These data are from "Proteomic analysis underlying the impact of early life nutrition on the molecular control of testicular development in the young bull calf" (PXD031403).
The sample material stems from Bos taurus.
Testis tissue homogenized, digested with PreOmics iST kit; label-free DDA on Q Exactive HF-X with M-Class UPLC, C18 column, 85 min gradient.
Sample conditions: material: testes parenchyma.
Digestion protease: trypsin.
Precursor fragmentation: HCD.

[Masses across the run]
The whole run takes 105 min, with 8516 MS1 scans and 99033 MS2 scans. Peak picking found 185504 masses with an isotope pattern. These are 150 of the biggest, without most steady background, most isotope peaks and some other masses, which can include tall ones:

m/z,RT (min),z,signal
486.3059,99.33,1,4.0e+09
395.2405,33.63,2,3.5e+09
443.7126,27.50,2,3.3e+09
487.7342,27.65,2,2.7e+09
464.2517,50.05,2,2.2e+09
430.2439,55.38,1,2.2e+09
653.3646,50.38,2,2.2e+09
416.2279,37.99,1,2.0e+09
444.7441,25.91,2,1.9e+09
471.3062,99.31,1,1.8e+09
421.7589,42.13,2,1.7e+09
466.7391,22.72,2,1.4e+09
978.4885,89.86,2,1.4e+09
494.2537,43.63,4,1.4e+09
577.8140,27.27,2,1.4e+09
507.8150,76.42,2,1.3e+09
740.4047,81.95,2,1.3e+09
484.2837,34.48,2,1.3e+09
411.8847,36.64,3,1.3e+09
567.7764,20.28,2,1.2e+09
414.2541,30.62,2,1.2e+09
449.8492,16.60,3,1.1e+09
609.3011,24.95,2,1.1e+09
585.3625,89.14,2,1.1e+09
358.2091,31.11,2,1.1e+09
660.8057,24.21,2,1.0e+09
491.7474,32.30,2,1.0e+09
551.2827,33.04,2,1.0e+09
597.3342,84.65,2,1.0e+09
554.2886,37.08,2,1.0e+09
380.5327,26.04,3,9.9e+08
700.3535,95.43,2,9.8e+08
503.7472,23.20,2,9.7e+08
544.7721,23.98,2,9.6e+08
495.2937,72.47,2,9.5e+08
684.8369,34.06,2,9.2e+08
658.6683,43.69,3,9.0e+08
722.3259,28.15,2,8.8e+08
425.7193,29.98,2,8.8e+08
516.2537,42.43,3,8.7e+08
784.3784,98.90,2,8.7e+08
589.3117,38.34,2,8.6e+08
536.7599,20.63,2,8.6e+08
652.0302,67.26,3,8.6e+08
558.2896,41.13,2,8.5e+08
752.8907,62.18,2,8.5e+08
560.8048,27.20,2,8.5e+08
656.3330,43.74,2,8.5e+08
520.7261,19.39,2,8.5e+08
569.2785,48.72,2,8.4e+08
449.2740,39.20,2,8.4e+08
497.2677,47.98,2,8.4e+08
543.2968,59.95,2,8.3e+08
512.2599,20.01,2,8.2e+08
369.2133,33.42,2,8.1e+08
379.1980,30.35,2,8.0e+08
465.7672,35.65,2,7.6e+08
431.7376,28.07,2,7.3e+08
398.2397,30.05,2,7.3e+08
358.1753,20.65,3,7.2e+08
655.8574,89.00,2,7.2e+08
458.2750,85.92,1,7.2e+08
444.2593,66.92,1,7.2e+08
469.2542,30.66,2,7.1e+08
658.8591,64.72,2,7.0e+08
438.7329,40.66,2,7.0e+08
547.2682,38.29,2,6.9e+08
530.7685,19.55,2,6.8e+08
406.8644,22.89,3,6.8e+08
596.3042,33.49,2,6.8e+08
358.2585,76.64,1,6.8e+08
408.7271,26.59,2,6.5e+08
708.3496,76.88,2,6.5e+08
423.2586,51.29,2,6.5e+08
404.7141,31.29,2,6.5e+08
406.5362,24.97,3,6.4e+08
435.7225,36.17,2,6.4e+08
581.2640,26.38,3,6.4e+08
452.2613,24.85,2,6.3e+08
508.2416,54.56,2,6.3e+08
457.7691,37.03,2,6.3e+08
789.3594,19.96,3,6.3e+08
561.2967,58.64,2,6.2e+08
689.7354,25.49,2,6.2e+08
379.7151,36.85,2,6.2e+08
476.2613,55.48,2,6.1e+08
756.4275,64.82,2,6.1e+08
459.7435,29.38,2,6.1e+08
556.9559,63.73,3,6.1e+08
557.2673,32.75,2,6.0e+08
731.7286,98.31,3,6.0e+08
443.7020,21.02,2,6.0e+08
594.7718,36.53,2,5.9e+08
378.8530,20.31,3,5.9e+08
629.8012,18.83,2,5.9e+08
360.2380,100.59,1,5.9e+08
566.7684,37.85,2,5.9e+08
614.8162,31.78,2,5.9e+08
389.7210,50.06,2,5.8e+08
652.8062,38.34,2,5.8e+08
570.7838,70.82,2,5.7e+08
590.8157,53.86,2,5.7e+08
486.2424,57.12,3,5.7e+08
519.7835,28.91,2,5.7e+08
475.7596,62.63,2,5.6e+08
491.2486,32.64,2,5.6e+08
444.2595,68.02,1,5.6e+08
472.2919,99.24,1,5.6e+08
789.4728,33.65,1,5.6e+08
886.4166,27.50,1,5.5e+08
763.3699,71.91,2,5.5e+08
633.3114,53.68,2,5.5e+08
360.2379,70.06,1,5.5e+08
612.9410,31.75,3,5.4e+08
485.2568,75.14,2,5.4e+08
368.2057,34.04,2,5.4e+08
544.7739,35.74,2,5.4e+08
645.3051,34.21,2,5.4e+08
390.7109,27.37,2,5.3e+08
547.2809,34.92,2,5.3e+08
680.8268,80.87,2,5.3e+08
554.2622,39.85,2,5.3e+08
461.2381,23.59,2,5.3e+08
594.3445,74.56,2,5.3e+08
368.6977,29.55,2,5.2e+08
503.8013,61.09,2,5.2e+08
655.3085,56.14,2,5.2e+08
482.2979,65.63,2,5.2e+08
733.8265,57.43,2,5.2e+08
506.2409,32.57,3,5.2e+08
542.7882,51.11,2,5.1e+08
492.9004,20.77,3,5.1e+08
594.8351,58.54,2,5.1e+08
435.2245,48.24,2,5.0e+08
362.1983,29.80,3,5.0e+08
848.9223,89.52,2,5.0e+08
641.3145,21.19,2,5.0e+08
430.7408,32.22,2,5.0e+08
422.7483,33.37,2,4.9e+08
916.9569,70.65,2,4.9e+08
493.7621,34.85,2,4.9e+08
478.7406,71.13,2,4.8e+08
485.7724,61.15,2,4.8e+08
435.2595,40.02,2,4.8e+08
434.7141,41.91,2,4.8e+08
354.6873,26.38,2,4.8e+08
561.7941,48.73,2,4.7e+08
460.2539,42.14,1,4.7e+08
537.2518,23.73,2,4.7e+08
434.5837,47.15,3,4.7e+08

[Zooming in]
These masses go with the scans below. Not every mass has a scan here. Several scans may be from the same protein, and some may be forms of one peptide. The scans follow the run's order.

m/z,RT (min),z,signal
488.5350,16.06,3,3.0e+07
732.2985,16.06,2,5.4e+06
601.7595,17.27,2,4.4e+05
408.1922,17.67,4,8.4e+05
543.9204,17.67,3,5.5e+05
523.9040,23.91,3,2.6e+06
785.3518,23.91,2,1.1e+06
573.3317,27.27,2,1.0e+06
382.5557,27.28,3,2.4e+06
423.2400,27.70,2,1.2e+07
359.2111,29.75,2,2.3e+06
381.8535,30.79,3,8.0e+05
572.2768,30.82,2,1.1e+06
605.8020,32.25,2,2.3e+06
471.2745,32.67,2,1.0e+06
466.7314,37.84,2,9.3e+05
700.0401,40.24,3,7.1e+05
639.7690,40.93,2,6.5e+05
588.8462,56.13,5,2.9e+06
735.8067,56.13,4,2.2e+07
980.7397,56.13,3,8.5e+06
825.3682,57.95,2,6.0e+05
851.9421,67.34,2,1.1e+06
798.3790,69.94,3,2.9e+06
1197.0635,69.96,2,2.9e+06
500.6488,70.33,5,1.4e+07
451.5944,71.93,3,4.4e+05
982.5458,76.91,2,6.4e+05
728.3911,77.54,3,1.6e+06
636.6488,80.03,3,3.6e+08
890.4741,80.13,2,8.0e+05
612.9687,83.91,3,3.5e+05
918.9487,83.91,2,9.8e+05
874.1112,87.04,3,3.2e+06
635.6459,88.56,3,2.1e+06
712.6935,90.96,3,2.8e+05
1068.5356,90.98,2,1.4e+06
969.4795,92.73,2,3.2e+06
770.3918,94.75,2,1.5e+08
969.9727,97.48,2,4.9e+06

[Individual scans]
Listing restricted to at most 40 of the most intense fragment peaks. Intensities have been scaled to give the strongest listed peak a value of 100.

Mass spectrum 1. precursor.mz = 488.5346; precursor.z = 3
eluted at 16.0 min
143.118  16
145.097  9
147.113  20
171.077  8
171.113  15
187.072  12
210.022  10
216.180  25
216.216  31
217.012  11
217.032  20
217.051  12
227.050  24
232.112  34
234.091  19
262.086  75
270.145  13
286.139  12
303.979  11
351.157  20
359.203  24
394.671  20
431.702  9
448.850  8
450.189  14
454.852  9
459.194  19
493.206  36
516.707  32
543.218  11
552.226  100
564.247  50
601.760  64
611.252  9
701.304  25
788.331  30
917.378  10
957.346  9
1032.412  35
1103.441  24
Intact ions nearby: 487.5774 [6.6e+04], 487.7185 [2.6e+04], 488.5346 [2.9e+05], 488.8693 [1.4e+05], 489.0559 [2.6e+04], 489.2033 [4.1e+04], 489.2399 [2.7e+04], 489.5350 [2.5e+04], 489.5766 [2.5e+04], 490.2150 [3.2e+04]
Potential peptides:
  TC[Carbamidomethyl]VADESHAGC[Carbamidomethyl]EK (near certain, 99%)
Source protein: Albumin (ALB, P02769)
Explained peaks: 143.118 = int(VA-CO) | 147.113 = y1 | 171.113 = int(VA) | 187.072 = int(AD) | 234.091 = a2 | 262.086 = b2 | 286.139 = int(VAD) | 351.157 = y6²⁺ | 394.671 = y7²⁺ | 450.189 = y8-H2O²⁺ | 454.852 = y12³⁺ | 459.194 = y8²⁺ | 493.206 = y4 | 516.707 = y9²⁺ | 543.218 = y10-H2O²⁺ | 552.226 = y10²⁺ | 564.247 = y5 | 601.760 = y11²⁺ | 701.304 = y6 | 788.331 = y7 | 917.378 = y8 | 1032.412 = y9 | 1103.441 = y10

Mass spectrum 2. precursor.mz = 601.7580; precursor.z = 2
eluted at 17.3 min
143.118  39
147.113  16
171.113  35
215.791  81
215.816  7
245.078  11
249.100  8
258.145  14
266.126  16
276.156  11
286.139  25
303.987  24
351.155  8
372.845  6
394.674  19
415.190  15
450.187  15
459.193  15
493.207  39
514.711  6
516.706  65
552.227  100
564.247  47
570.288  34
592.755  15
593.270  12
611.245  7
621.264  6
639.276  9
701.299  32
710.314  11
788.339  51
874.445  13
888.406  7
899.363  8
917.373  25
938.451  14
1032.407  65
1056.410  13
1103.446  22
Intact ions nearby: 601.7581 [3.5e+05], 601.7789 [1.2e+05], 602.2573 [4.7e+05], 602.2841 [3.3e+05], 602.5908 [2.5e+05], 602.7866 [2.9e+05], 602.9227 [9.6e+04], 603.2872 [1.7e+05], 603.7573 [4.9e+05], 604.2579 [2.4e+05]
Against scan 1, this peptide measures about 261.08 Da lighter. Shared peaks include scan 1's y7, y7²⁺, y8, y8²⁺, y9, y9²⁺, y10 and y10²⁺.
Potential peptides:
  VADESHAGC[Carbamidomethyl]EK (near certain, 99%)
Source protein: Albumin (ALB, P02769)
Explained peaks: 143.118 = a2 | 147.113 = y1 | 171.113 = b2 | 245.078 = int(DE) | 258.145 = a3 | 266.126 = int(HAG) | 276.156 = y2 | 286.139 = b3 | 351.155 = y6²⁺ | 394.674 = y7²⁺ | 450.187 = y8-H2O²⁺ | 459.193 = y8²⁺ | 493.207 = y4 | 516.706 = y9²⁺ | 552.227 = y10²⁺ | 564.247 = y5 | 592.755 = prec-H2O²⁺ | 621.264 = b6-H2O | 639.276 = b6 | 701.299 = y6 | 710.314 = b7 | 788.339 = y7 | 899.363 = y8-H2O | 917.373 = y8 | 1032.407 = y9 | 1056.410 = b10 | 1103.446 = y10

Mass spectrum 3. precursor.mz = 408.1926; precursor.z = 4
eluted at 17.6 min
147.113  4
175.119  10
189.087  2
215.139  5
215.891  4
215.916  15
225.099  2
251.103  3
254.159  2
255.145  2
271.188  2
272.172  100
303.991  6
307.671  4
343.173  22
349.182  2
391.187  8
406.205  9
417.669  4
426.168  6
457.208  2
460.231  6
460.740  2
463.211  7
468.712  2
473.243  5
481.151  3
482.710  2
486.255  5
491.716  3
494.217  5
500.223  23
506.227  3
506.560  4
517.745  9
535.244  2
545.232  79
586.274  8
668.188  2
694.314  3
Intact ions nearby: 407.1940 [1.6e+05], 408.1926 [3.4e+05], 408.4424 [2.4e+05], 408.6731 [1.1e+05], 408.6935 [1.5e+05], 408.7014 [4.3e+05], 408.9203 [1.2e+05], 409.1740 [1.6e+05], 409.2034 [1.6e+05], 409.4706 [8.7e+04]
Potential peptides:
  LESEHDRDLEGSSR (near certain, 99%)
Source protein: Zinc finger CCCH-type containing 13 (ZC3H13, A0AAA9TT40)
Explained peaks: 175.119 = y1 | 215.139 = a2 | 349.182 = y3 | 391.187 = y10³⁺ | 406.205 = y4 | 460.231 = y8²⁺ | 463.211 = y12³⁺ | 482.710 = b8-H2O²⁺ | 491.716 = b8²⁺ | 506.227 = y13³⁺ | 506.560 = y13³⁺ isotope | 517.745 = y9²⁺ | 535.244 = y5 | 586.274 = y10²⁺ | 694.314 = y12²⁺

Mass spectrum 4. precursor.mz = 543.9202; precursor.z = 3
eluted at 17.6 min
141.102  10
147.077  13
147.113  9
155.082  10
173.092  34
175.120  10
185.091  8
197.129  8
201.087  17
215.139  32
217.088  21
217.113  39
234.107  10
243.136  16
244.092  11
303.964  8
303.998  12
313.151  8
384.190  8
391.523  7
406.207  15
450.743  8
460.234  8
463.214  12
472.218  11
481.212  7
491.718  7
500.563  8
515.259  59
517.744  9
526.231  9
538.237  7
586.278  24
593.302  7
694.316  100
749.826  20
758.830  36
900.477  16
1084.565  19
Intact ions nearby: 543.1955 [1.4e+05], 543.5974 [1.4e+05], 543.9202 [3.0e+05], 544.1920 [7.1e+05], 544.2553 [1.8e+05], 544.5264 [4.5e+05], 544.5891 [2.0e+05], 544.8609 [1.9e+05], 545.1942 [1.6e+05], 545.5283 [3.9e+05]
The same neutral mass as scan 3, in a different charge state and at about the same time. Shared peaks include scan 3's b8²⁺, y1, y4, y8²⁺, y9²⁺, y10²⁺, y12²⁺ and y12³⁺.
Potential peptides:
  LESEHDRDLEGSSR (near certain, 99%)
Source protein: Zinc finger CCCH-type containing 13 (ZC3H13, A0AAA9TT40)
Explained peaks: 175.120 = y1 | 215.139 = a2 | 243.136 = b2 | 406.207 = y4 | 460.234 = y8²⁺ | 463.214 = y12³⁺ | 491.718 = b8²⁺ | 517.744 = y9²⁺ | 538.237 = int(EHDR) | 586.278 = y10²⁺ | 694.316 = y12²⁺ | 749.826 = y13-H2O²⁺ | 758.830 = y13²⁺

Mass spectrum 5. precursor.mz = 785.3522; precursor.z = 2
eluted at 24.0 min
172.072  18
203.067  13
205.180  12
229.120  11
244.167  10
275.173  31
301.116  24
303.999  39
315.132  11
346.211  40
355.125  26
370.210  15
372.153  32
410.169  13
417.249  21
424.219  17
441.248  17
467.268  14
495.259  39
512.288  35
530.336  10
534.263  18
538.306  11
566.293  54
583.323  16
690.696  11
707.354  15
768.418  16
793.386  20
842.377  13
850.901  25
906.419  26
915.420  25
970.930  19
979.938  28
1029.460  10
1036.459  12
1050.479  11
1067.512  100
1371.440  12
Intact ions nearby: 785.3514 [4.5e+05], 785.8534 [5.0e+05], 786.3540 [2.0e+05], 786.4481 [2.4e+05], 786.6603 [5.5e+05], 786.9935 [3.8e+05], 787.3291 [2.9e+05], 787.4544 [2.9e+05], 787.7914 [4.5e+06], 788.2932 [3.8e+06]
Potential peptides:
  GNEAMPSHDLNEQK (very likely, 90%)
Source protein: Golgi membrane protein 1 (GOLM1, A0AAA9SKW7)
Explained peaks: 172.072 = b2 | 275.173 = y2 | 301.116 = b3 | 315.132 = int(NEA) | 355.125 = b4-NH3 | 372.153 = b4 | 534.263 = y9²⁺ | 1067.512 = y9

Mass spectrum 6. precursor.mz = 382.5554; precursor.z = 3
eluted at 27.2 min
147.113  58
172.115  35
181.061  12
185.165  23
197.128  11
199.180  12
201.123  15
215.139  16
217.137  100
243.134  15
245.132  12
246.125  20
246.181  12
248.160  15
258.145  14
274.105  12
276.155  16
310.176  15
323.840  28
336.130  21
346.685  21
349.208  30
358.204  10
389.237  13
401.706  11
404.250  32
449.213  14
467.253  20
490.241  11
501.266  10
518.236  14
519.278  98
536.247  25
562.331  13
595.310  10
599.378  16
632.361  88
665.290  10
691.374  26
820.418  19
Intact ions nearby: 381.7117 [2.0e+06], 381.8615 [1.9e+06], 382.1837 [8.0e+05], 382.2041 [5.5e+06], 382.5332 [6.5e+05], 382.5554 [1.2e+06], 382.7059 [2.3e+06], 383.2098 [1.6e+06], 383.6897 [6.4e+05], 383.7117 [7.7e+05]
Potential peptides:
  VLLEESTARK (near certain, 99%)
Source protein: Ubiquitin-like protein 4A (UBL4A, Q3SZ34)
Explained peaks: 147.113 = y1 | 185.165 = a2 | 401.706 = y7-H2O²⁺ | 467.253 = y8²⁺ | 562.331 = y5 | 691.374 = y6 | 820.418 = y7

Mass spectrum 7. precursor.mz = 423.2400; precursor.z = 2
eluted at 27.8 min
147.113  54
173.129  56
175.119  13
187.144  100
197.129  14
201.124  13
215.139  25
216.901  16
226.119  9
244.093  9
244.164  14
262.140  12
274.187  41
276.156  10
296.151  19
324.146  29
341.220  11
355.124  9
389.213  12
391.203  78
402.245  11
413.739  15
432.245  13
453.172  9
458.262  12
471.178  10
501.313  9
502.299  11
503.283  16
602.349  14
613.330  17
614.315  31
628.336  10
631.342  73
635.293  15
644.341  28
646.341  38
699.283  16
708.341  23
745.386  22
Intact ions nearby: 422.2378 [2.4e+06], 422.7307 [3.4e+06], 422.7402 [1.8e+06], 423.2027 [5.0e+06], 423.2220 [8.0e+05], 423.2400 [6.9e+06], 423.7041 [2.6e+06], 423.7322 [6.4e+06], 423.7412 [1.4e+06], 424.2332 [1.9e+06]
Potential peptides:
  LTQLNEK (long shot, 20%)
  LTQDAVAK (long shot, 20%)
  TLQDQLK (long shot, 15%)
Explained peaks under the best match: 147.113 = y1 | 187.144 = a2 | 197.129 = b2-H2O | 215.139 = b2 | 276.156 = y2 | 503.283 = y4 | 613.330 = y5-H2O | 614.315 = y5-NH3 | 631.342 = y5

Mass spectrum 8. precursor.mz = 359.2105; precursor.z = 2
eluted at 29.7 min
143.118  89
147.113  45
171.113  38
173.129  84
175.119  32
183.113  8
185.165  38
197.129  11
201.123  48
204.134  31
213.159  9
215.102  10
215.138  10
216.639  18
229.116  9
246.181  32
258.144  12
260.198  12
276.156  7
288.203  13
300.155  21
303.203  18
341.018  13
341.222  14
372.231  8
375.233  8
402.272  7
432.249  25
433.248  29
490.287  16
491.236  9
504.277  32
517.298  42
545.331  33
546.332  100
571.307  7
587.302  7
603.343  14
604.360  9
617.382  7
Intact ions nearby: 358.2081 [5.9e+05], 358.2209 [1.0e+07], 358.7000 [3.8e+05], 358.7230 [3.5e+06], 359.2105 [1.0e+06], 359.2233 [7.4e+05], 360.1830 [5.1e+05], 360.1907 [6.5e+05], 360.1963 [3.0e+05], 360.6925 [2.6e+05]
Potential peptides:
  SLDVVGK (likely, 80%)
Source protein: 5'-AMP-activated protein kinase catalytic subunit alpha-1 (PRKAA1, A0AAA9T3X0), if the peptide is right
Explained peaks: 147.113 = y1 | 173.129 = a2 | 183.113 = b2-H2O | 201.123 = b2 | 204.134 = y2 | 303.203 = y3 | 402.272 = y4 | 517.298 = y5 | 571.307 = b6

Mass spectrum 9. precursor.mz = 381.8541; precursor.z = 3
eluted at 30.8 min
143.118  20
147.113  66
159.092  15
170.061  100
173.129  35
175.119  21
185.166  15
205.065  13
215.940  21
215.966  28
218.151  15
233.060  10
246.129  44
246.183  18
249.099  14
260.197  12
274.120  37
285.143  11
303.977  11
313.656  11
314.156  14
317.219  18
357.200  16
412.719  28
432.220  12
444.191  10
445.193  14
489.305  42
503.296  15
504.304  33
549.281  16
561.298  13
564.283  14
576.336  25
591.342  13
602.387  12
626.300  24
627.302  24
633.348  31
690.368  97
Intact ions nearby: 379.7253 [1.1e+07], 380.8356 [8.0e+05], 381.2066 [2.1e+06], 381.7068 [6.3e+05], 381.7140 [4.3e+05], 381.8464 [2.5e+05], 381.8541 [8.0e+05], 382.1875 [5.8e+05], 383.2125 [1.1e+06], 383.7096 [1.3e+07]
Potential peptides:
  DWEHSQTLK (very likely, 95%)
Source protein: Macrophage scavenger receptor types I and II (MSR1, P21758)
Explained peaks: 147.113 = y1 | 159.092 = imm(W) | 260.197 = y2 | 274.120 = a2 | 357.200 = y6²⁺ | 412.719 = y7-H2O²⁺ | 489.305 = y4 | 576.336 = y5

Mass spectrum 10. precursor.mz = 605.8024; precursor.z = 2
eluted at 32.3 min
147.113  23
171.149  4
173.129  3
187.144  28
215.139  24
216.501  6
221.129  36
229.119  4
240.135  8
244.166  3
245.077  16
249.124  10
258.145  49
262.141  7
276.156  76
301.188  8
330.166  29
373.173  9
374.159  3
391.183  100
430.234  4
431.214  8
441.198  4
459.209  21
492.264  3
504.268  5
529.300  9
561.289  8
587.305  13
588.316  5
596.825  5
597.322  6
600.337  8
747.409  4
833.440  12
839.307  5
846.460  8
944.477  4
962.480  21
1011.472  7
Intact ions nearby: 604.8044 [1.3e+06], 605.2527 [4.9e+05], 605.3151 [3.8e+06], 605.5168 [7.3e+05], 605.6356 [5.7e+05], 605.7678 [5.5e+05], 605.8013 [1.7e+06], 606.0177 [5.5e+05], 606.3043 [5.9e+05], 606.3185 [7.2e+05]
Potential peptides:
  TFEGSQVESVK (very likely, 90%)
Source protein: Zinc finger CCCH-type containing 13 (ZC3H13, A0AAA9TT40)
Explained peaks: 147.113 = y1 | 221.129 = a2 | 249.124 = b2 | 833.440 = y8 | 944.477 = y9-H2O | 962.480 = y9

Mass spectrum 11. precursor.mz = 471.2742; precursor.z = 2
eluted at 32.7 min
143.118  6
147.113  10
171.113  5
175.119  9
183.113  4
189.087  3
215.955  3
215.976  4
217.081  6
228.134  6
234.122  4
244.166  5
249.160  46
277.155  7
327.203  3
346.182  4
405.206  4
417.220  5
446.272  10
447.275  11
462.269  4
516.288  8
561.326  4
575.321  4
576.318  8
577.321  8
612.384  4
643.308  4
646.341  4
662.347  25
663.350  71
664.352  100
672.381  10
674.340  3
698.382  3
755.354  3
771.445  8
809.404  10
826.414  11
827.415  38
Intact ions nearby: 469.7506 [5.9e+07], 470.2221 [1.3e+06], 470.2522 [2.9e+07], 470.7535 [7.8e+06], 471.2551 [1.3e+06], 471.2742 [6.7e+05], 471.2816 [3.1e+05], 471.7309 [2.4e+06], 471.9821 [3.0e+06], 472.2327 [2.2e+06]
Potential peptides:
  TDLTKVHK (long shot, 30%)
Source protein: Albumin (ALB, P02769), if the peptide is right
Explained peaks: 147.113 = y1 | 189.087 = a2 | 217.081 = b2 | 462.269 = prec-H2O²⁺ | 612.384 = y5

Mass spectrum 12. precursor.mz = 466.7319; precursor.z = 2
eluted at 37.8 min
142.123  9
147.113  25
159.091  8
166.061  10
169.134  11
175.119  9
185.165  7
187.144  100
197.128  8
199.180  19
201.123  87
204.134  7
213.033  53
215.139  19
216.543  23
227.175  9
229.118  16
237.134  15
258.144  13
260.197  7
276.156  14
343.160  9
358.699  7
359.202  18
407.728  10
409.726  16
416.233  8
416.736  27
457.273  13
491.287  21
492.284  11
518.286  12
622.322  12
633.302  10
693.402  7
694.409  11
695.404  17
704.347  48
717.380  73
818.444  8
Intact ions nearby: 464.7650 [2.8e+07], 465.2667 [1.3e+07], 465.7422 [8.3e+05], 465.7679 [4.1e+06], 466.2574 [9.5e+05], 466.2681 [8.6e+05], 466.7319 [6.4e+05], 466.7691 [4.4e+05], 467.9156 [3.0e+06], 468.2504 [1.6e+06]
Potential peptides:
  DIADLEEK (near certain, 99%)
Source protein: Leucine carboxyl methyltransferase 1 (LCMT1, Q3T0H0)
Explained peaks: 147.113 = y1 | 201.123 = a2 | 229.118 = b2 | 258.144 = y2-H2O | 276.156 = y2 | 518.286 = y4 | 704.347 = y6

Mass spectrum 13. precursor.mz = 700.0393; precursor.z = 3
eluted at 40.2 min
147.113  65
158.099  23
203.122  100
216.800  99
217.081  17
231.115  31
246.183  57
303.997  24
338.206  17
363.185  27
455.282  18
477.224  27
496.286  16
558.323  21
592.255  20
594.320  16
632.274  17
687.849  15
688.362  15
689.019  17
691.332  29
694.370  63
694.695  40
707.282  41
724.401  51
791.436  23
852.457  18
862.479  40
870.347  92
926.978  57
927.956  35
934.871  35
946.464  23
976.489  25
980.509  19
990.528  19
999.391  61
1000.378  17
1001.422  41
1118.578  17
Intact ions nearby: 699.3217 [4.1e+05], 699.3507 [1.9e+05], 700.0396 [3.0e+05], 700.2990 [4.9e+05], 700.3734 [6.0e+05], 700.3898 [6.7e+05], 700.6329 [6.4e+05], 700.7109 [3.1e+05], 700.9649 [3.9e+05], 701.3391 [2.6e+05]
Potential peptides:
  RPLEIDQQQQAYRPEVK (near certain, 99%)
Source protein: Heterogeneous nuclear ribonucleoprotein U like 1 (HNRNPUL1, F6Q807)
Explained peaks: 147.113 = y1 | 246.183 = y2 | 496.286 = b4 | 687.849 = y11²⁺ | 694.370 = prec-NH3³⁺ | 724.401 = b6 | 791.436 = y6 | 852.457 = b7 | 862.479 = y7 | 926.978 = b15²⁺ | 976.489 = b16²⁺ | 980.509 = b8 | 990.528 = y8 | 1118.578 = y9
Likely co-fragmented peptide: MVNNGHSFNVEYDDSQDK (3+, m/z 700.30): 231.115 = b2 | 592.255 = y5 | 707.282 = y6 | 870.347 = y7 | 999.391 = y8 | 1001.422 = b9

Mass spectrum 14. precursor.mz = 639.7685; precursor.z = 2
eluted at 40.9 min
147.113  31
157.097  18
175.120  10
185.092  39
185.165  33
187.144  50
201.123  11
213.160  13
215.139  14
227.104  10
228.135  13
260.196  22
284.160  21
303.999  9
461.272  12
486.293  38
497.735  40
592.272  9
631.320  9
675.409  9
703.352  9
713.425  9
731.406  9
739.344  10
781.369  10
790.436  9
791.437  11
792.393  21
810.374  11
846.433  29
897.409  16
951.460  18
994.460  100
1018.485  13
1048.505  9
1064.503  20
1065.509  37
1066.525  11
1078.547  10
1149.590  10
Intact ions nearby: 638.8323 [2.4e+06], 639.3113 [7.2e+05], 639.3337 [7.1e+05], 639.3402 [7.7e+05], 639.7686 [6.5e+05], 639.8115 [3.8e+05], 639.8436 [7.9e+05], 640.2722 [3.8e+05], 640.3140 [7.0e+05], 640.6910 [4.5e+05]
Potential peptides:
  HDEEDFVEMK (toss-up, 60%)
Source protein: Sin3 histone deacetylase corepressor complex component SDS3 (SUDS3, A6H6W9), if the peptide is right
Explained peaks: 147.113 = y1 | 897.409 = y7

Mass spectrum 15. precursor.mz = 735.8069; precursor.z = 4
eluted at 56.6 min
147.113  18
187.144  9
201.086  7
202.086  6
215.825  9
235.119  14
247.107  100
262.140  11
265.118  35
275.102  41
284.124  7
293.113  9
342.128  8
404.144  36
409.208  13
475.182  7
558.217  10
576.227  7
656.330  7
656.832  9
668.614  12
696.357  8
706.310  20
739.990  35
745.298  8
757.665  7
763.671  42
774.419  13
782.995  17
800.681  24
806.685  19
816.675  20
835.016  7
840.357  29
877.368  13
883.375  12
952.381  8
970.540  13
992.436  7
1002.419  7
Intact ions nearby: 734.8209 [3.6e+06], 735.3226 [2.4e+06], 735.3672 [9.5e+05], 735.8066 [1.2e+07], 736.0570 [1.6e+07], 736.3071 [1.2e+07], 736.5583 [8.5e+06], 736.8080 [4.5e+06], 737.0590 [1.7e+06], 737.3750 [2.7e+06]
Potential peptides:
  YEATLEEC[Carbamidomethyl]C[Carbamidomethyl]AKDDQHAC[Carbamidomethyl]YSTVFDK (very likely, 85%)
Source protein: a variant or close relative of Albumin (ALB, P02769)
Explained peaks: 147.113 = y1 | 262.140 = y2 | 265.118 = a2 | 275.102 = b2-H2O | 293.113 = b2 | 409.208 = y3 | 696.357 = y6 | 745.298 = y18³⁺ | 883.375 = y22³⁺ | 952.381 = b16-H2O²⁺ | 1002.419 = y8-NH3

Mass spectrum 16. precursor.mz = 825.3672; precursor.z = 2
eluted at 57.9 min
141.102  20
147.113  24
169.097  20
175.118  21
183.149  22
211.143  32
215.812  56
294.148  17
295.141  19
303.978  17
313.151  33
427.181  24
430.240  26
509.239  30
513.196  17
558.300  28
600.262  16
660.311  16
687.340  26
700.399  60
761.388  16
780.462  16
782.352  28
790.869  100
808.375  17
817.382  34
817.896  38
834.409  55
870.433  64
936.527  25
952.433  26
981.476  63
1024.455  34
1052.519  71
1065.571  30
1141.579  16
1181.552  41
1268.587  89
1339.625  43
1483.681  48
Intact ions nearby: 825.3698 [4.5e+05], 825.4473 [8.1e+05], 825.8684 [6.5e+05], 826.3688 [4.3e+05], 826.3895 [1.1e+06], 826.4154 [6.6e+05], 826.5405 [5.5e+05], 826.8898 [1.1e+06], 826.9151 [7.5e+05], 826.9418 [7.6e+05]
Potential peptides:
  FSYDLNQC[Carbamidomethyl]ISQM[Oxidation]K (very likely, 90%)
Source protein: Golgi membrane protein 1 (GOLM1, A0AAA9SKW7)
Explained peaks: 147.113 = y1 | 294.148 = y2 | 509.239 = y4 | 513.196 = b4 | 782.352 = y6 | 1024.455 = y8

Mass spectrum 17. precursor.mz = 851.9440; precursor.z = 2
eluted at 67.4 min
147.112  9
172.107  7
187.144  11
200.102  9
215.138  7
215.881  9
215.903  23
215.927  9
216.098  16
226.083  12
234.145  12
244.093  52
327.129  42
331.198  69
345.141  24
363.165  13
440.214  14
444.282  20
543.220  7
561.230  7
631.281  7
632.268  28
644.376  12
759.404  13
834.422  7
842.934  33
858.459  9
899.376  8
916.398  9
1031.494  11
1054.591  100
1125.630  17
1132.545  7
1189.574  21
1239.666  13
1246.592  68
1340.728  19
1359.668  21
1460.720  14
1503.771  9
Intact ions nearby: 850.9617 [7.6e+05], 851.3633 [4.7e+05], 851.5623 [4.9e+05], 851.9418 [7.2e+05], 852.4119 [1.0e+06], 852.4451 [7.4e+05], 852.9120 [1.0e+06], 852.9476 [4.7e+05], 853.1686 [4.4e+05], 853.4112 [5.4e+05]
Potential peptides:
  QAYTNAPVVDNELLR (near certain, 99%)
Source protein: Zinc finger CCCH-type containing 13 (ZC3H13, A0AAA9TT40)
Explained peaks: 172.107 = a2 | 200.102 = b2 | 363.165 = b3 | 561.230 = b5-NH3 | 631.281 = b6-H2O | 632.268 = b6-NH3 | 644.376 = y5 | 759.404 = y6 | 842.934 = prec-H2O²⁺ | 858.459 = y7 | 1054.591 = y9 | 1125.630 = y10 | 1239.666 = y11 | 1340.728 = y12 | 1503.771 = y13

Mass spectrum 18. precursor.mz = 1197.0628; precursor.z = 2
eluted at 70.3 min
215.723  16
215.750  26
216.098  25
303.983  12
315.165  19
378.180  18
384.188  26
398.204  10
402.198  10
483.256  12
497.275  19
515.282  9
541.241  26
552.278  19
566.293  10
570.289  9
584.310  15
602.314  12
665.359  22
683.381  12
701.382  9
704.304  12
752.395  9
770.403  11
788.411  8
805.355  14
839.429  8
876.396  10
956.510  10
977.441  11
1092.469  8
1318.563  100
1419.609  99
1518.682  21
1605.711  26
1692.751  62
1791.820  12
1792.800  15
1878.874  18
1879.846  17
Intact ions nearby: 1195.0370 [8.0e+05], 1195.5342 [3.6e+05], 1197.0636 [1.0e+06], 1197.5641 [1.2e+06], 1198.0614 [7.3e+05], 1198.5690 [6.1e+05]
Potential peptides:
  SQVSLSVSSVTPEDTATYYC[Carbamidomethyl]AK (near certain, 99%)
Source protein: Ig-like domain-containing protein (LOC104968484, G3N188)
Explained peaks: 216.098 = b2 | 315.165 = b3 | 378.180 = y3 | 384.188 = b4-H2O | 402.198 = b4 | 497.275 = b5-H2O | 515.282 = b5 | 541.241 = y4 | 584.310 = b6-H2O | 602.314 = b6 | 683.381 = b7-H2O | 701.382 = b7 | 704.304 = y5 | 770.403 = b8-H2O | 788.411 = b8 | 805.355 = y6 | 876.396 = y7 | 956.510 = b10-H2O | 977.441 = y8 | 1092.469 = y9 | 1318.563 = y11 | 1419.609 = y12 | 1518.682 = y13 | 1605.711 = y14 | 1692.751 = y15 | 1791.820 = y16

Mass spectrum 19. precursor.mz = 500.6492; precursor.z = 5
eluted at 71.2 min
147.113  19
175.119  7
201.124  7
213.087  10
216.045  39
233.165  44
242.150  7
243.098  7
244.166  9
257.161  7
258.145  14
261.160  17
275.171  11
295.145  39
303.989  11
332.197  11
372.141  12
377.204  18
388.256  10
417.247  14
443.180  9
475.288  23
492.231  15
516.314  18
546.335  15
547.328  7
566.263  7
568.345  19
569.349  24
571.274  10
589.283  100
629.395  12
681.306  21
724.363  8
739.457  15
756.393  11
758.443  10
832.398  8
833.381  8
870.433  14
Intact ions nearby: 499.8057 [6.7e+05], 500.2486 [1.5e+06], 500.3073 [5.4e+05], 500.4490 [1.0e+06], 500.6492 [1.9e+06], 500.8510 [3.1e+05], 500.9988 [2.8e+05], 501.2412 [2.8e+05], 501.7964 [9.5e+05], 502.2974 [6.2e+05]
Potential peptides:
  AFDEKLFTFHADIC[Carbamidomethyl]TLPDTEK picked at isotope +1 (toss-up, 60%)
Source protein: Albumin (ALB, P02769), if the peptide is right
Explained peaks: 147.113 = y1 | 258.145 = y2-H2O | 295.145 = y5²⁺ | 377.204 = y3 | 443.180 = int(PDTE) | 492.231 = y4 | 571.274 = y5-H2O | 589.283 = y5

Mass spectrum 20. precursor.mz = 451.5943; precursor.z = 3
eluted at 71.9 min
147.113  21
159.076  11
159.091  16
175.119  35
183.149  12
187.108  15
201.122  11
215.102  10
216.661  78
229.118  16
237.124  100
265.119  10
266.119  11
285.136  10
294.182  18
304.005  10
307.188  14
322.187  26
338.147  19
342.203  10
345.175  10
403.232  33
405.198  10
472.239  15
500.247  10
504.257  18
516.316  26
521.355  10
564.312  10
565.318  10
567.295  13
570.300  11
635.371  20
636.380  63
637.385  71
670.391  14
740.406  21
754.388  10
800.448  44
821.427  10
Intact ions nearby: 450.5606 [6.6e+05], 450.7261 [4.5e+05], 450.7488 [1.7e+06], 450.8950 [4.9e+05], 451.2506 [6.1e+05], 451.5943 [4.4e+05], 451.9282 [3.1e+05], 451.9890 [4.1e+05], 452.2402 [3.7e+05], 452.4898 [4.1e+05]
Potential peptides:
  YLHGVLGPIIDR (near certain, 99%)
Source protein: Ras GTPase-activating protein 4B (RASA4B, A0A3Q1MDD9)
Explained peaks: 175.119 = y1 | 307.188 = y5²⁺ | 342.203 = b6²⁺ | 403.232 = y3 | 516.316 = y4 | 570.300 = b5 | 670.391 = y6 | 740.406 = b7

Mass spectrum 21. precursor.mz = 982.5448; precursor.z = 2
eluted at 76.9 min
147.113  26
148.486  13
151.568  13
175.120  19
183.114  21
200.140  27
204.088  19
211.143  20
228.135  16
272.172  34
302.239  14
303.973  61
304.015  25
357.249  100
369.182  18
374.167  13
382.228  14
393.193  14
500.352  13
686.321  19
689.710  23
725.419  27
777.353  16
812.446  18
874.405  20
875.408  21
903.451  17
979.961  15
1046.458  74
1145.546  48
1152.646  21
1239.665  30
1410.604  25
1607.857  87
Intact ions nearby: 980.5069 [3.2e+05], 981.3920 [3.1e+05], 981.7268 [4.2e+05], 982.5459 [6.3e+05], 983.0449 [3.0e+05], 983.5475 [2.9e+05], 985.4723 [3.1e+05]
Potential peptides:
  VNEIRDILAQSPAAEPLK (toss-up, 60%)
Source protein: Laminin subunit beta-1 (LAMB1, F1MNT4), if the peptide is right
Explained peaks: 147.113 = y1 | 357.249 = y3 | 725.419 = y7 | 812.446 = y8 | 1152.646 = b10 | 1239.665 = b11 | 1607.857 = b15

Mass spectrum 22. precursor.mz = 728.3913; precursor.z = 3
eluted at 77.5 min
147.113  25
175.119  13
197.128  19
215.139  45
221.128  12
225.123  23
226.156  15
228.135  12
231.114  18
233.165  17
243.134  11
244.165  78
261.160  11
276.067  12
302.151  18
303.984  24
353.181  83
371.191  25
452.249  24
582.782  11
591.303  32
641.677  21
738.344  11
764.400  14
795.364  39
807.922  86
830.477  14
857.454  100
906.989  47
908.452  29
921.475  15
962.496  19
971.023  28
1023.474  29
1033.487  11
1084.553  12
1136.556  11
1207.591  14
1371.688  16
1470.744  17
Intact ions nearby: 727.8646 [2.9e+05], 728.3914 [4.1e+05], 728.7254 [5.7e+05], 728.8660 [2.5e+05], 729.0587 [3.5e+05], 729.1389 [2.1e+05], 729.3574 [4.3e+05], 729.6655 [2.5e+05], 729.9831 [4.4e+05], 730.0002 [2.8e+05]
Potential peptides:
  EIQVVSEEELQRDSLALPK (very likely, 90%)
Source protein: Golgi membrane protein 1 (GOLM1, A0AAA9SKW7)
Explained peaks: 147.113 = y1 | 215.139 = a2 | 225.123 = b2-H2O | 226.156 = y2-H2O | 228.135 = int(QV) | 243.134 = b2 | 244.165 = y2 | 353.181 = b3-H2O | 371.191 = b3 | 452.249 = b4-H2O | 764.400 = y13²⁺ | 807.922 = y14²⁺ | 857.454 = y15²⁺ | 906.989 = y16²⁺ | 962.496 = y17-NH3²⁺ | 971.023 = y17²⁺

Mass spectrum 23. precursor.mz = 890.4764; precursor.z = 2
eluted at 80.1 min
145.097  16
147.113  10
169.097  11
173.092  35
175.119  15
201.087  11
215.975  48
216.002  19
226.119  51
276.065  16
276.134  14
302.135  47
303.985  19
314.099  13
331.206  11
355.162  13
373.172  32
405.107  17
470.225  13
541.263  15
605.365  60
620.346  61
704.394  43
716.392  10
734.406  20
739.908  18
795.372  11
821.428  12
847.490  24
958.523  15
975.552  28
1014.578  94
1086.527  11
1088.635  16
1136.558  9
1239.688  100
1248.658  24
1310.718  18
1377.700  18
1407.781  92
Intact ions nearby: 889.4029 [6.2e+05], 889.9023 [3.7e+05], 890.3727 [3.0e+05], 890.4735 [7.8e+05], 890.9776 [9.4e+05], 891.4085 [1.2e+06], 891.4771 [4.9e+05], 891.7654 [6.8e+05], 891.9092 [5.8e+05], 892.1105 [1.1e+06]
Potential peptides:
  TAEAPAPQPAAWTLISR (very likely, 90%)
Source protein: Ubiquitin-like protein 4A (UBL4A, Q3SZ34)
Explained peaks: 145.097 = a2 | 169.097 = int(AP) | 173.092 = b2 | 175.119 = y1 | 201.087 = int(AE) | 226.119 = int(PQ) | 302.135 = b3 | 355.162 = b4-H2O | 373.172 = b4 | 470.225 = b5 | 541.263 = b6 | 620.346 = y11²⁺ | 704.394 = y13²⁺ | 739.908 = y14²⁺ | 1014.578 = y9 | 1239.688 = y11 | 1310.718 = y12 | 1407.781 = y13
Likely co-fragmented peptide: DC[Carbamidomethyl]EEC[Carbamidomethyl]IQLEPTFIK (2+, m/z 891.41): 147.113 = y1 | 276.065 = b2 | 405.107 = b3 | 605.365 = y5 | 734.406 = y6 | 847.490 = y7 | 975.552 = y8 | 1088.635 = y9 | 1377.700 = y11

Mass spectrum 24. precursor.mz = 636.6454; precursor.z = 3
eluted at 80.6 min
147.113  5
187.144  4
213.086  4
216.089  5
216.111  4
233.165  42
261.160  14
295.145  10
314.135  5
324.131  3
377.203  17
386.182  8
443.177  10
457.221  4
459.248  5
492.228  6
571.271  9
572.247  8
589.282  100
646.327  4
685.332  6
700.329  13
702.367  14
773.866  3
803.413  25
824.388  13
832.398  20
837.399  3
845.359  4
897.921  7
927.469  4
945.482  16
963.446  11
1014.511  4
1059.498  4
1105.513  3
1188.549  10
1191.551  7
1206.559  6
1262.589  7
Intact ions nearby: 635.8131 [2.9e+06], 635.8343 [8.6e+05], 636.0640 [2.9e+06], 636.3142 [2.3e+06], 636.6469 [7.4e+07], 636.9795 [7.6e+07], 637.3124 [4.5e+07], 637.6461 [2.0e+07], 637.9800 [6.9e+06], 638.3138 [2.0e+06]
Potential peptides:
  LFTFHADIC[Carbamidomethyl]TLPDTEK (near certain, 99%)
Source protein: Albumin (ALB, P02769)
Explained peaks: 147.113 = y1 | 213.086 = int(PD) | 233.165 = a2 | 261.160 = b2 | 295.145 = y5²⁺ | 314.135 = int(PDT) | 324.131 = int(HAD) | 377.203 = y3 | 386.182 = int(TFH) | 443.177 = int(PDTE) | 457.221 = int(TFHA) | 492.228 = y4 | 571.271 = y5-H2O | 589.282 = y5 | 700.329 = y12²⁺ | 702.367 = y6 | 773.866 = y13²⁺ | 803.413 = y7 | 824.388 = y14²⁺ | 832.398 = b7 | 897.921 = y15²⁺ | 927.469 = b8-H2O | 945.482 = b8 | 963.446 = y8 | 1059.498 = y9-NH3 | 1105.513 = b9 | 1188.549 = b10-H2O | 1191.551 = y10 | 1206.559 = b10 | 1262.589 = y11

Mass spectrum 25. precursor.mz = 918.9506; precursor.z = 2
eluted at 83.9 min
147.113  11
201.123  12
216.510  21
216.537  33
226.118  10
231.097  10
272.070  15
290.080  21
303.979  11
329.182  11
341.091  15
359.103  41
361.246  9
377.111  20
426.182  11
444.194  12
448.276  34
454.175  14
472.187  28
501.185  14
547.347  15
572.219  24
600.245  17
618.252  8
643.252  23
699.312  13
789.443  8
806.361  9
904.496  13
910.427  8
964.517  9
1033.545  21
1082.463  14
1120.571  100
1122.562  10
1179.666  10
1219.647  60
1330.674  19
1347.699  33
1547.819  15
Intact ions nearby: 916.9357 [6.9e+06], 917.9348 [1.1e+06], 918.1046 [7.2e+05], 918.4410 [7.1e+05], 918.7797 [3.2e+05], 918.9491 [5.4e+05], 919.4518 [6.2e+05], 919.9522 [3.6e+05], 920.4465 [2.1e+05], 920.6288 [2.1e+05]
Potential peptides:
  EC[Carbamidomethyl]SLQVSEDELVSTLK (near certain, 99%)
Source protein: Ubiquitin-like protein 4A (UBL4A, Q3SZ34)
Explained peaks: 147.113 = y1 | 201.123 = int(SL) | 272.070 = b2-H2O | 290.080 = b2 | 329.182 = int(SLQ) | 359.103 = b3-H2O | 361.246 = y3 | 377.111 = b3 | 448.276 = y4 | 472.187 = b4-H2O | 547.347 = y5 | 600.245 = b5-H2O | 618.252 = b5 | 699.312 = b6-H2O | 904.496 = y8 | 910.427 = prec-NH3²⁺ | 1033.545 = y9 | 1120.571 = y10 | 1219.647 = y11 | 1330.674 = y12-NH3 | 1347.699 = y12 | 1547.819 = y14

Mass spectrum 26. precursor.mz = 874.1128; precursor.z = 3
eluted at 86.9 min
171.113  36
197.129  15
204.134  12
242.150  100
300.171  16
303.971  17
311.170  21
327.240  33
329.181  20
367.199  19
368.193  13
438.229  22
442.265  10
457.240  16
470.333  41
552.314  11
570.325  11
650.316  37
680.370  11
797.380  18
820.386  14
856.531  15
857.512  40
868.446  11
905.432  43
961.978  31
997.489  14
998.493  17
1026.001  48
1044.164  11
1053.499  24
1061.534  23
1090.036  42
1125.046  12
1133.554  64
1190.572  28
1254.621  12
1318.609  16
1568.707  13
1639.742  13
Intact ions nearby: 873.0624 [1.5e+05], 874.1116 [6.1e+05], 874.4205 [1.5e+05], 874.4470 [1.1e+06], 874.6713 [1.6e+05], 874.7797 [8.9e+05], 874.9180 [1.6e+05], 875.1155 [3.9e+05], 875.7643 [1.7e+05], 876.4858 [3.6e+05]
Potential peptides:
  LGALSGAGALGLASYGAHGAQFPDAYGK (near certain, 99%)
Source protein: Transmembrane protein 256 (TMEM256, Q2KI29)
Explained peaks: 171.113 = b2 | 204.134 = y2 | 242.150 = b3 | 329.181 = int(GALS) | 367.199 = y3 | 438.229 = y4 | 442.265 = b5 | 552.314 = b7-H2O | 570.325 = b7 | 650.316 = y6 | 680.370 = b9-H2O | 797.380 = y7 | 820.386 = y16²⁺ | 868.446 = prec-NH3³⁺ | 905.432 = y18²⁺ | 961.978 = y19²⁺ | 997.489 = y20²⁺ | 1026.001 = y21²⁺ | 1053.499 = y10 | 1061.534 = y22²⁺ | 1090.036 = y23²⁺ | 1125.046 = y24-NH3²⁺ | 1133.554 = y24²⁺ | 1190.572 = y11 | 1318.609 = y13 | 1568.707 = y15 | 1639.742 = y16

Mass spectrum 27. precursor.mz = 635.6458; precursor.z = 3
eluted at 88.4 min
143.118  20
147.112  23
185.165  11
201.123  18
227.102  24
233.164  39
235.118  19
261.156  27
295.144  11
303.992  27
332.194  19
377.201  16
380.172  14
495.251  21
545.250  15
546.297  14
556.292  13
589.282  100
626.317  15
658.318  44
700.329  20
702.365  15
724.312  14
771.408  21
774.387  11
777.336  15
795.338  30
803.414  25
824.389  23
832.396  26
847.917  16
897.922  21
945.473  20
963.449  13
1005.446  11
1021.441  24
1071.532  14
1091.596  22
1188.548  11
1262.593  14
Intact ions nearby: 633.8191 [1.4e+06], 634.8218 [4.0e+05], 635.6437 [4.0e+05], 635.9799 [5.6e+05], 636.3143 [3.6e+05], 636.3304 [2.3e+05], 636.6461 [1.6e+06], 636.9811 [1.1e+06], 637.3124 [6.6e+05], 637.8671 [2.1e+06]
Potential peptides: unknown

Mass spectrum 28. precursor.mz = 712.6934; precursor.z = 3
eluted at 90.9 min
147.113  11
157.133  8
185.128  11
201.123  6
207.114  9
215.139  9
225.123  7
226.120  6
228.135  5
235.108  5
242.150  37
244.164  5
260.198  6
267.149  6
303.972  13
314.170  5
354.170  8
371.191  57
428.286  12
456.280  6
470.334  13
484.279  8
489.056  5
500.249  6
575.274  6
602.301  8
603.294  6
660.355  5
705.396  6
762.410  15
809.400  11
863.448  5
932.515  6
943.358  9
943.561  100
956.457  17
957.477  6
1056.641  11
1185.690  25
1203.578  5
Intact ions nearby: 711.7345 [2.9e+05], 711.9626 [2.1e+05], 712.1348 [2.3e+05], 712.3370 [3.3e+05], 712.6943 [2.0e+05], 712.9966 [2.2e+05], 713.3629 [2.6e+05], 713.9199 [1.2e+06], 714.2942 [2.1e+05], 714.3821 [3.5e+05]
Potential peptides:
  ALEWLGDISSGGSTGYNPALK (very likely, 90%)
Source protein: Ig-like domain-containing protein (LOC104968484, G3N188)
Explained peaks: 147.113 = y1 | 157.133 = a2 | 185.128 = b2 | 260.198 = y2 | 314.170 = b3 | 428.286 = y4 | 500.249 = b4 | 705.396 = y6 | 762.410 = y7

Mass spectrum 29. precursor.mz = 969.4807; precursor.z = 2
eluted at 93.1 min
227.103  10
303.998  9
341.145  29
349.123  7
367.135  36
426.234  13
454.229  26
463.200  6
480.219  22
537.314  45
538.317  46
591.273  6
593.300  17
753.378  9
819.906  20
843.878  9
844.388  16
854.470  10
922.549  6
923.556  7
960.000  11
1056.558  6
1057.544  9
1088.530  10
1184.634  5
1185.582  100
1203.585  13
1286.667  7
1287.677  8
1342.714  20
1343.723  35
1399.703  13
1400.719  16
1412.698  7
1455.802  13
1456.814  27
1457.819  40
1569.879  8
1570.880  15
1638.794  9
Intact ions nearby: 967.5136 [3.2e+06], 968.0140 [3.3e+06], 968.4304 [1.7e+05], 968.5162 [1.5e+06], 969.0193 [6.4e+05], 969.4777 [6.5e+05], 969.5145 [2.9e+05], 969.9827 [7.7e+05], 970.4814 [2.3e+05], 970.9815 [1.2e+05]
Potential peptides:
  DAIPENLPPLTADFAED[Dehydrated]K (long shot, 20%)
  DAIPENLPPLTADFAE[Dehydrated]DK (long shot, 10%)
Source protein: Albumin (ALB, P02769), if the peptide is right
Explained peaks under the best match: 227.103 = y2-NH3 | 341.145 = int(PEN) | 454.229 = int(IPEN) | 591.273 = y5 | 593.300 = y11²⁺ | 753.378 = b7 | 819.906 = y15²⁺ | 1088.530 = y10 | 1185.582 = y11 | 1412.698 = y13 | 1638.794 = y15

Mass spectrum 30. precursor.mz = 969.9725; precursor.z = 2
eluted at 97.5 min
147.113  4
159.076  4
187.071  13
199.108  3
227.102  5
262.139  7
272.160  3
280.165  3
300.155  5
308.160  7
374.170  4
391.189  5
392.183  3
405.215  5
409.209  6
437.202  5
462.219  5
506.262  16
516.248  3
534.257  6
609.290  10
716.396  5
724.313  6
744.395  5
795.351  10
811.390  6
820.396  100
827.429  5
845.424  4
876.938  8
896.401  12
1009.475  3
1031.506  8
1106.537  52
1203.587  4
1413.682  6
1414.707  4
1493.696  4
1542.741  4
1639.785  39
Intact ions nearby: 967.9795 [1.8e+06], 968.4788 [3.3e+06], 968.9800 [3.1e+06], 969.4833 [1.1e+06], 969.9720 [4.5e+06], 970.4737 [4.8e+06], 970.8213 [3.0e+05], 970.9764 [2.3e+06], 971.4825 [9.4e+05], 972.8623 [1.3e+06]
Potential peptides:
  DAIPEN[Ammonia-loss]LPPLTADFAEDK (likely, 70%)
Source protein: Albumin (ALB, P02769), if the peptide is right
Explained peaks: 147.113 = y1 | 159.076 = a2 | 187.071 = b2 | 199.108 = int(PE-CO) | 227.102 = int(PE) | 262.139 = y2 | 272.160 = a3 | 300.155 = b3 | 308.160 = int(N[Ammonia-loss]LP) | 405.215 = int(N[Ammonia-loss]LPP) | 437.202 = int(IPEN[Ammonia-loss]) | 462.219 = y4 | 534.257 = int(PEN[Ammonia-loss]LP) | 609.290 = y5 | 724.313 = y6 | 795.351 = y7 | 811.390 = y15-H2O²⁺ | 820.396 = y15²⁺ | 876.938 = y16²⁺ | 896.401 = y8 | 1009.475 = y9 | 1106.537 = y10 | 1203.587 = y11 | 1413.682 = y13 | 1542.741 = y14 | 1639.785 = y15

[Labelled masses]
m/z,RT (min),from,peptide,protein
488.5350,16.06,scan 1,TC[Carbamidomethyl]VADESHAGC[Carbamidomethyl]EK,ALB
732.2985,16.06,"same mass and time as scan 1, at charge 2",TC[Carbamidomethyl]VADESHAGC[Carbamidomethyl]EK,ALB
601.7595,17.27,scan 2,VADESHAGC[Carbamidomethyl]EK,ALB
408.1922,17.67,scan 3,LESEHDRDLEGSSR,ZC3H13
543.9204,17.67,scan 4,LESEHDRDLEGSSR,ZC3H13
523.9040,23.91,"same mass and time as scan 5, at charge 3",GNEAMPSHDLNEQK,GOLM1
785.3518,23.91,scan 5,GNEAMPSHDLNEQK,GOLM1
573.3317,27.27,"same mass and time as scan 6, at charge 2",VLLEESTARK,UBL4A
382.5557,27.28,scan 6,VLLEESTARK,UBL4A
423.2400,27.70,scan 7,LTQLNEK (only a guess),-
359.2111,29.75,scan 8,SLDVVGK (uncertain),"PRKAA1, if the peptide is right"
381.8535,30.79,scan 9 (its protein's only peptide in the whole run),DWEHSQTLK,MSR1 (rests on one peptide)
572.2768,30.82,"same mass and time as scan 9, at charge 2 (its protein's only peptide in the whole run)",DWEHSQTLK,MSR1 (rests on one peptide)
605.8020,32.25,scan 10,TFEGSQVESVK,ZC3H13
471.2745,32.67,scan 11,TDLTKVHK (only a guess),"ALB, if the peptide is right"
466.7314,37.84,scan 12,DIADLEEK,LCMT1
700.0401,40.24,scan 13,RPLEIDQQQQAYRPEVK,HNRNPUL1
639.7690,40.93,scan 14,HDEEDFVEMK (uncertain),"SUDS3, if the peptide is right"
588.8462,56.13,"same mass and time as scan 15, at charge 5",YEATLEEC[Carbamidomethyl]C[Carbamidomethyl]AKDDQHAC[Carbamidomethyl]YSTVFDK,a variant or close relative of ALB
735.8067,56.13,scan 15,YEATLEEC[Carbamidomethyl]C[Carbamidomethyl]AKDDQHAC[Carbamidomethyl]YSTVFDK,a variant or close relative of ALB
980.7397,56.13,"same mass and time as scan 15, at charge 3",YEATLEEC[Carbamidomethyl]C[Carbamidomethyl]AKDDQHAC[Carbamidomethyl]YSTVFDK,a variant or close relative of ALB
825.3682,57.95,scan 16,FSYDLNQC[Carbamidomethyl]ISQM[Oxidation]K,GOLM1
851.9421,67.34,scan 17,QAYTNAPVVDNELLR,ZC3H13
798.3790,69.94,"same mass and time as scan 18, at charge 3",SQVSLSVSSVTPEDTATYYC[Carbamidomethyl]AK,Ig-like domain-containing protein (G3N188)
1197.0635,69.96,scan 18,SQVSLSVSSVTPEDTATYYC[Carbamidomethyl]AK,Ig-like domain-containing protein (G3N188)
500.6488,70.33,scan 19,AFDEKLFTFHADIC[Carbamidomethyl]TLPDTEK picked at isotope +1 (uncertain),"ALB, if the peptide is right"
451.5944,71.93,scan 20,YLHGVLGPIIDR,RASA4B
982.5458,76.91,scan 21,VNEIRDILAQSPAAEPLK (uncertain),"LAMB1, if the peptide is right"
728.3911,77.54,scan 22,EIQVVSEEELQRDSLALPK,GOLM1
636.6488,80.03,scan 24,LFTFHADIC[Carbamidomethyl]TLPDTEK,ALB
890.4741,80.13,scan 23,TAEAPAPQPAAWTLISR,UBL4A
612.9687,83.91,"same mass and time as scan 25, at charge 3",EC[Carbamidomethyl]SLQVSEDELVSTLK,UBL4A
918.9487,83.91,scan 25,EC[Carbamidomethyl]SLQVSEDELVSTLK,UBL4A
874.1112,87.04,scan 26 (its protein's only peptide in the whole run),LGALSGAGALGLASYGAHGAQFPDAYGK,TMEM256 (rests on one peptide)
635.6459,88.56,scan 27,no label,-
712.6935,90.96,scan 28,ALEWLGDISSGGSTGYNPALK,Ig-like domain-containing protein (G3N188)
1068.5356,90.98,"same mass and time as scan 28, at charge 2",ALEWLGDISSGGSTGYNPALK,Ig-like domain-containing protein (G3N188)
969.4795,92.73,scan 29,DAIPENLPPLTADFAED[Dehydrated]K (only a guess),"ALB, if the peptide is right"
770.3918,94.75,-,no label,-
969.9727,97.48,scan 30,DAIPEN[Ammonia-loss]LPPLTADFAEDK (uncertain),"ALB, if the peptide is right"

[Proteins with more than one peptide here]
- Scans 1, 2, 15 and 24: 4 peptides of Albumin (ALB, P02769) or of its close relatives. Scans 11, 19, 29 and 30 may belong here too.
- Scans 3, 4, 10 and 17: 3 peptides of Zinc finger CCCH-type containing 13 (ZC3H13, A0AAA9TT40). These scans cover residues 1389-1399, 1405-1418 and 1628-1642 of its 1679 residues.
- Scans 5, 16 and 22: 3 peptides of Golgi membrane protein 1 (GOLM1, A0AAA9SKW7). These scans cover residues 222-234, 251-264 and 327-345 of its 475 residues.
- Scans 6, 23 and 25: 3 peptides of Ubiquitin-like protein 4A (UBL4A, Q3SZ34). These scans cover residues 12-27 and 77-103 of its 195 residues.
- Scans 18 and 28: 2 peptides of Ig-like domain-containing protein (LOC104968484, G3N188). These scans cover residues 63-83 and 95-116 of its 216 residues.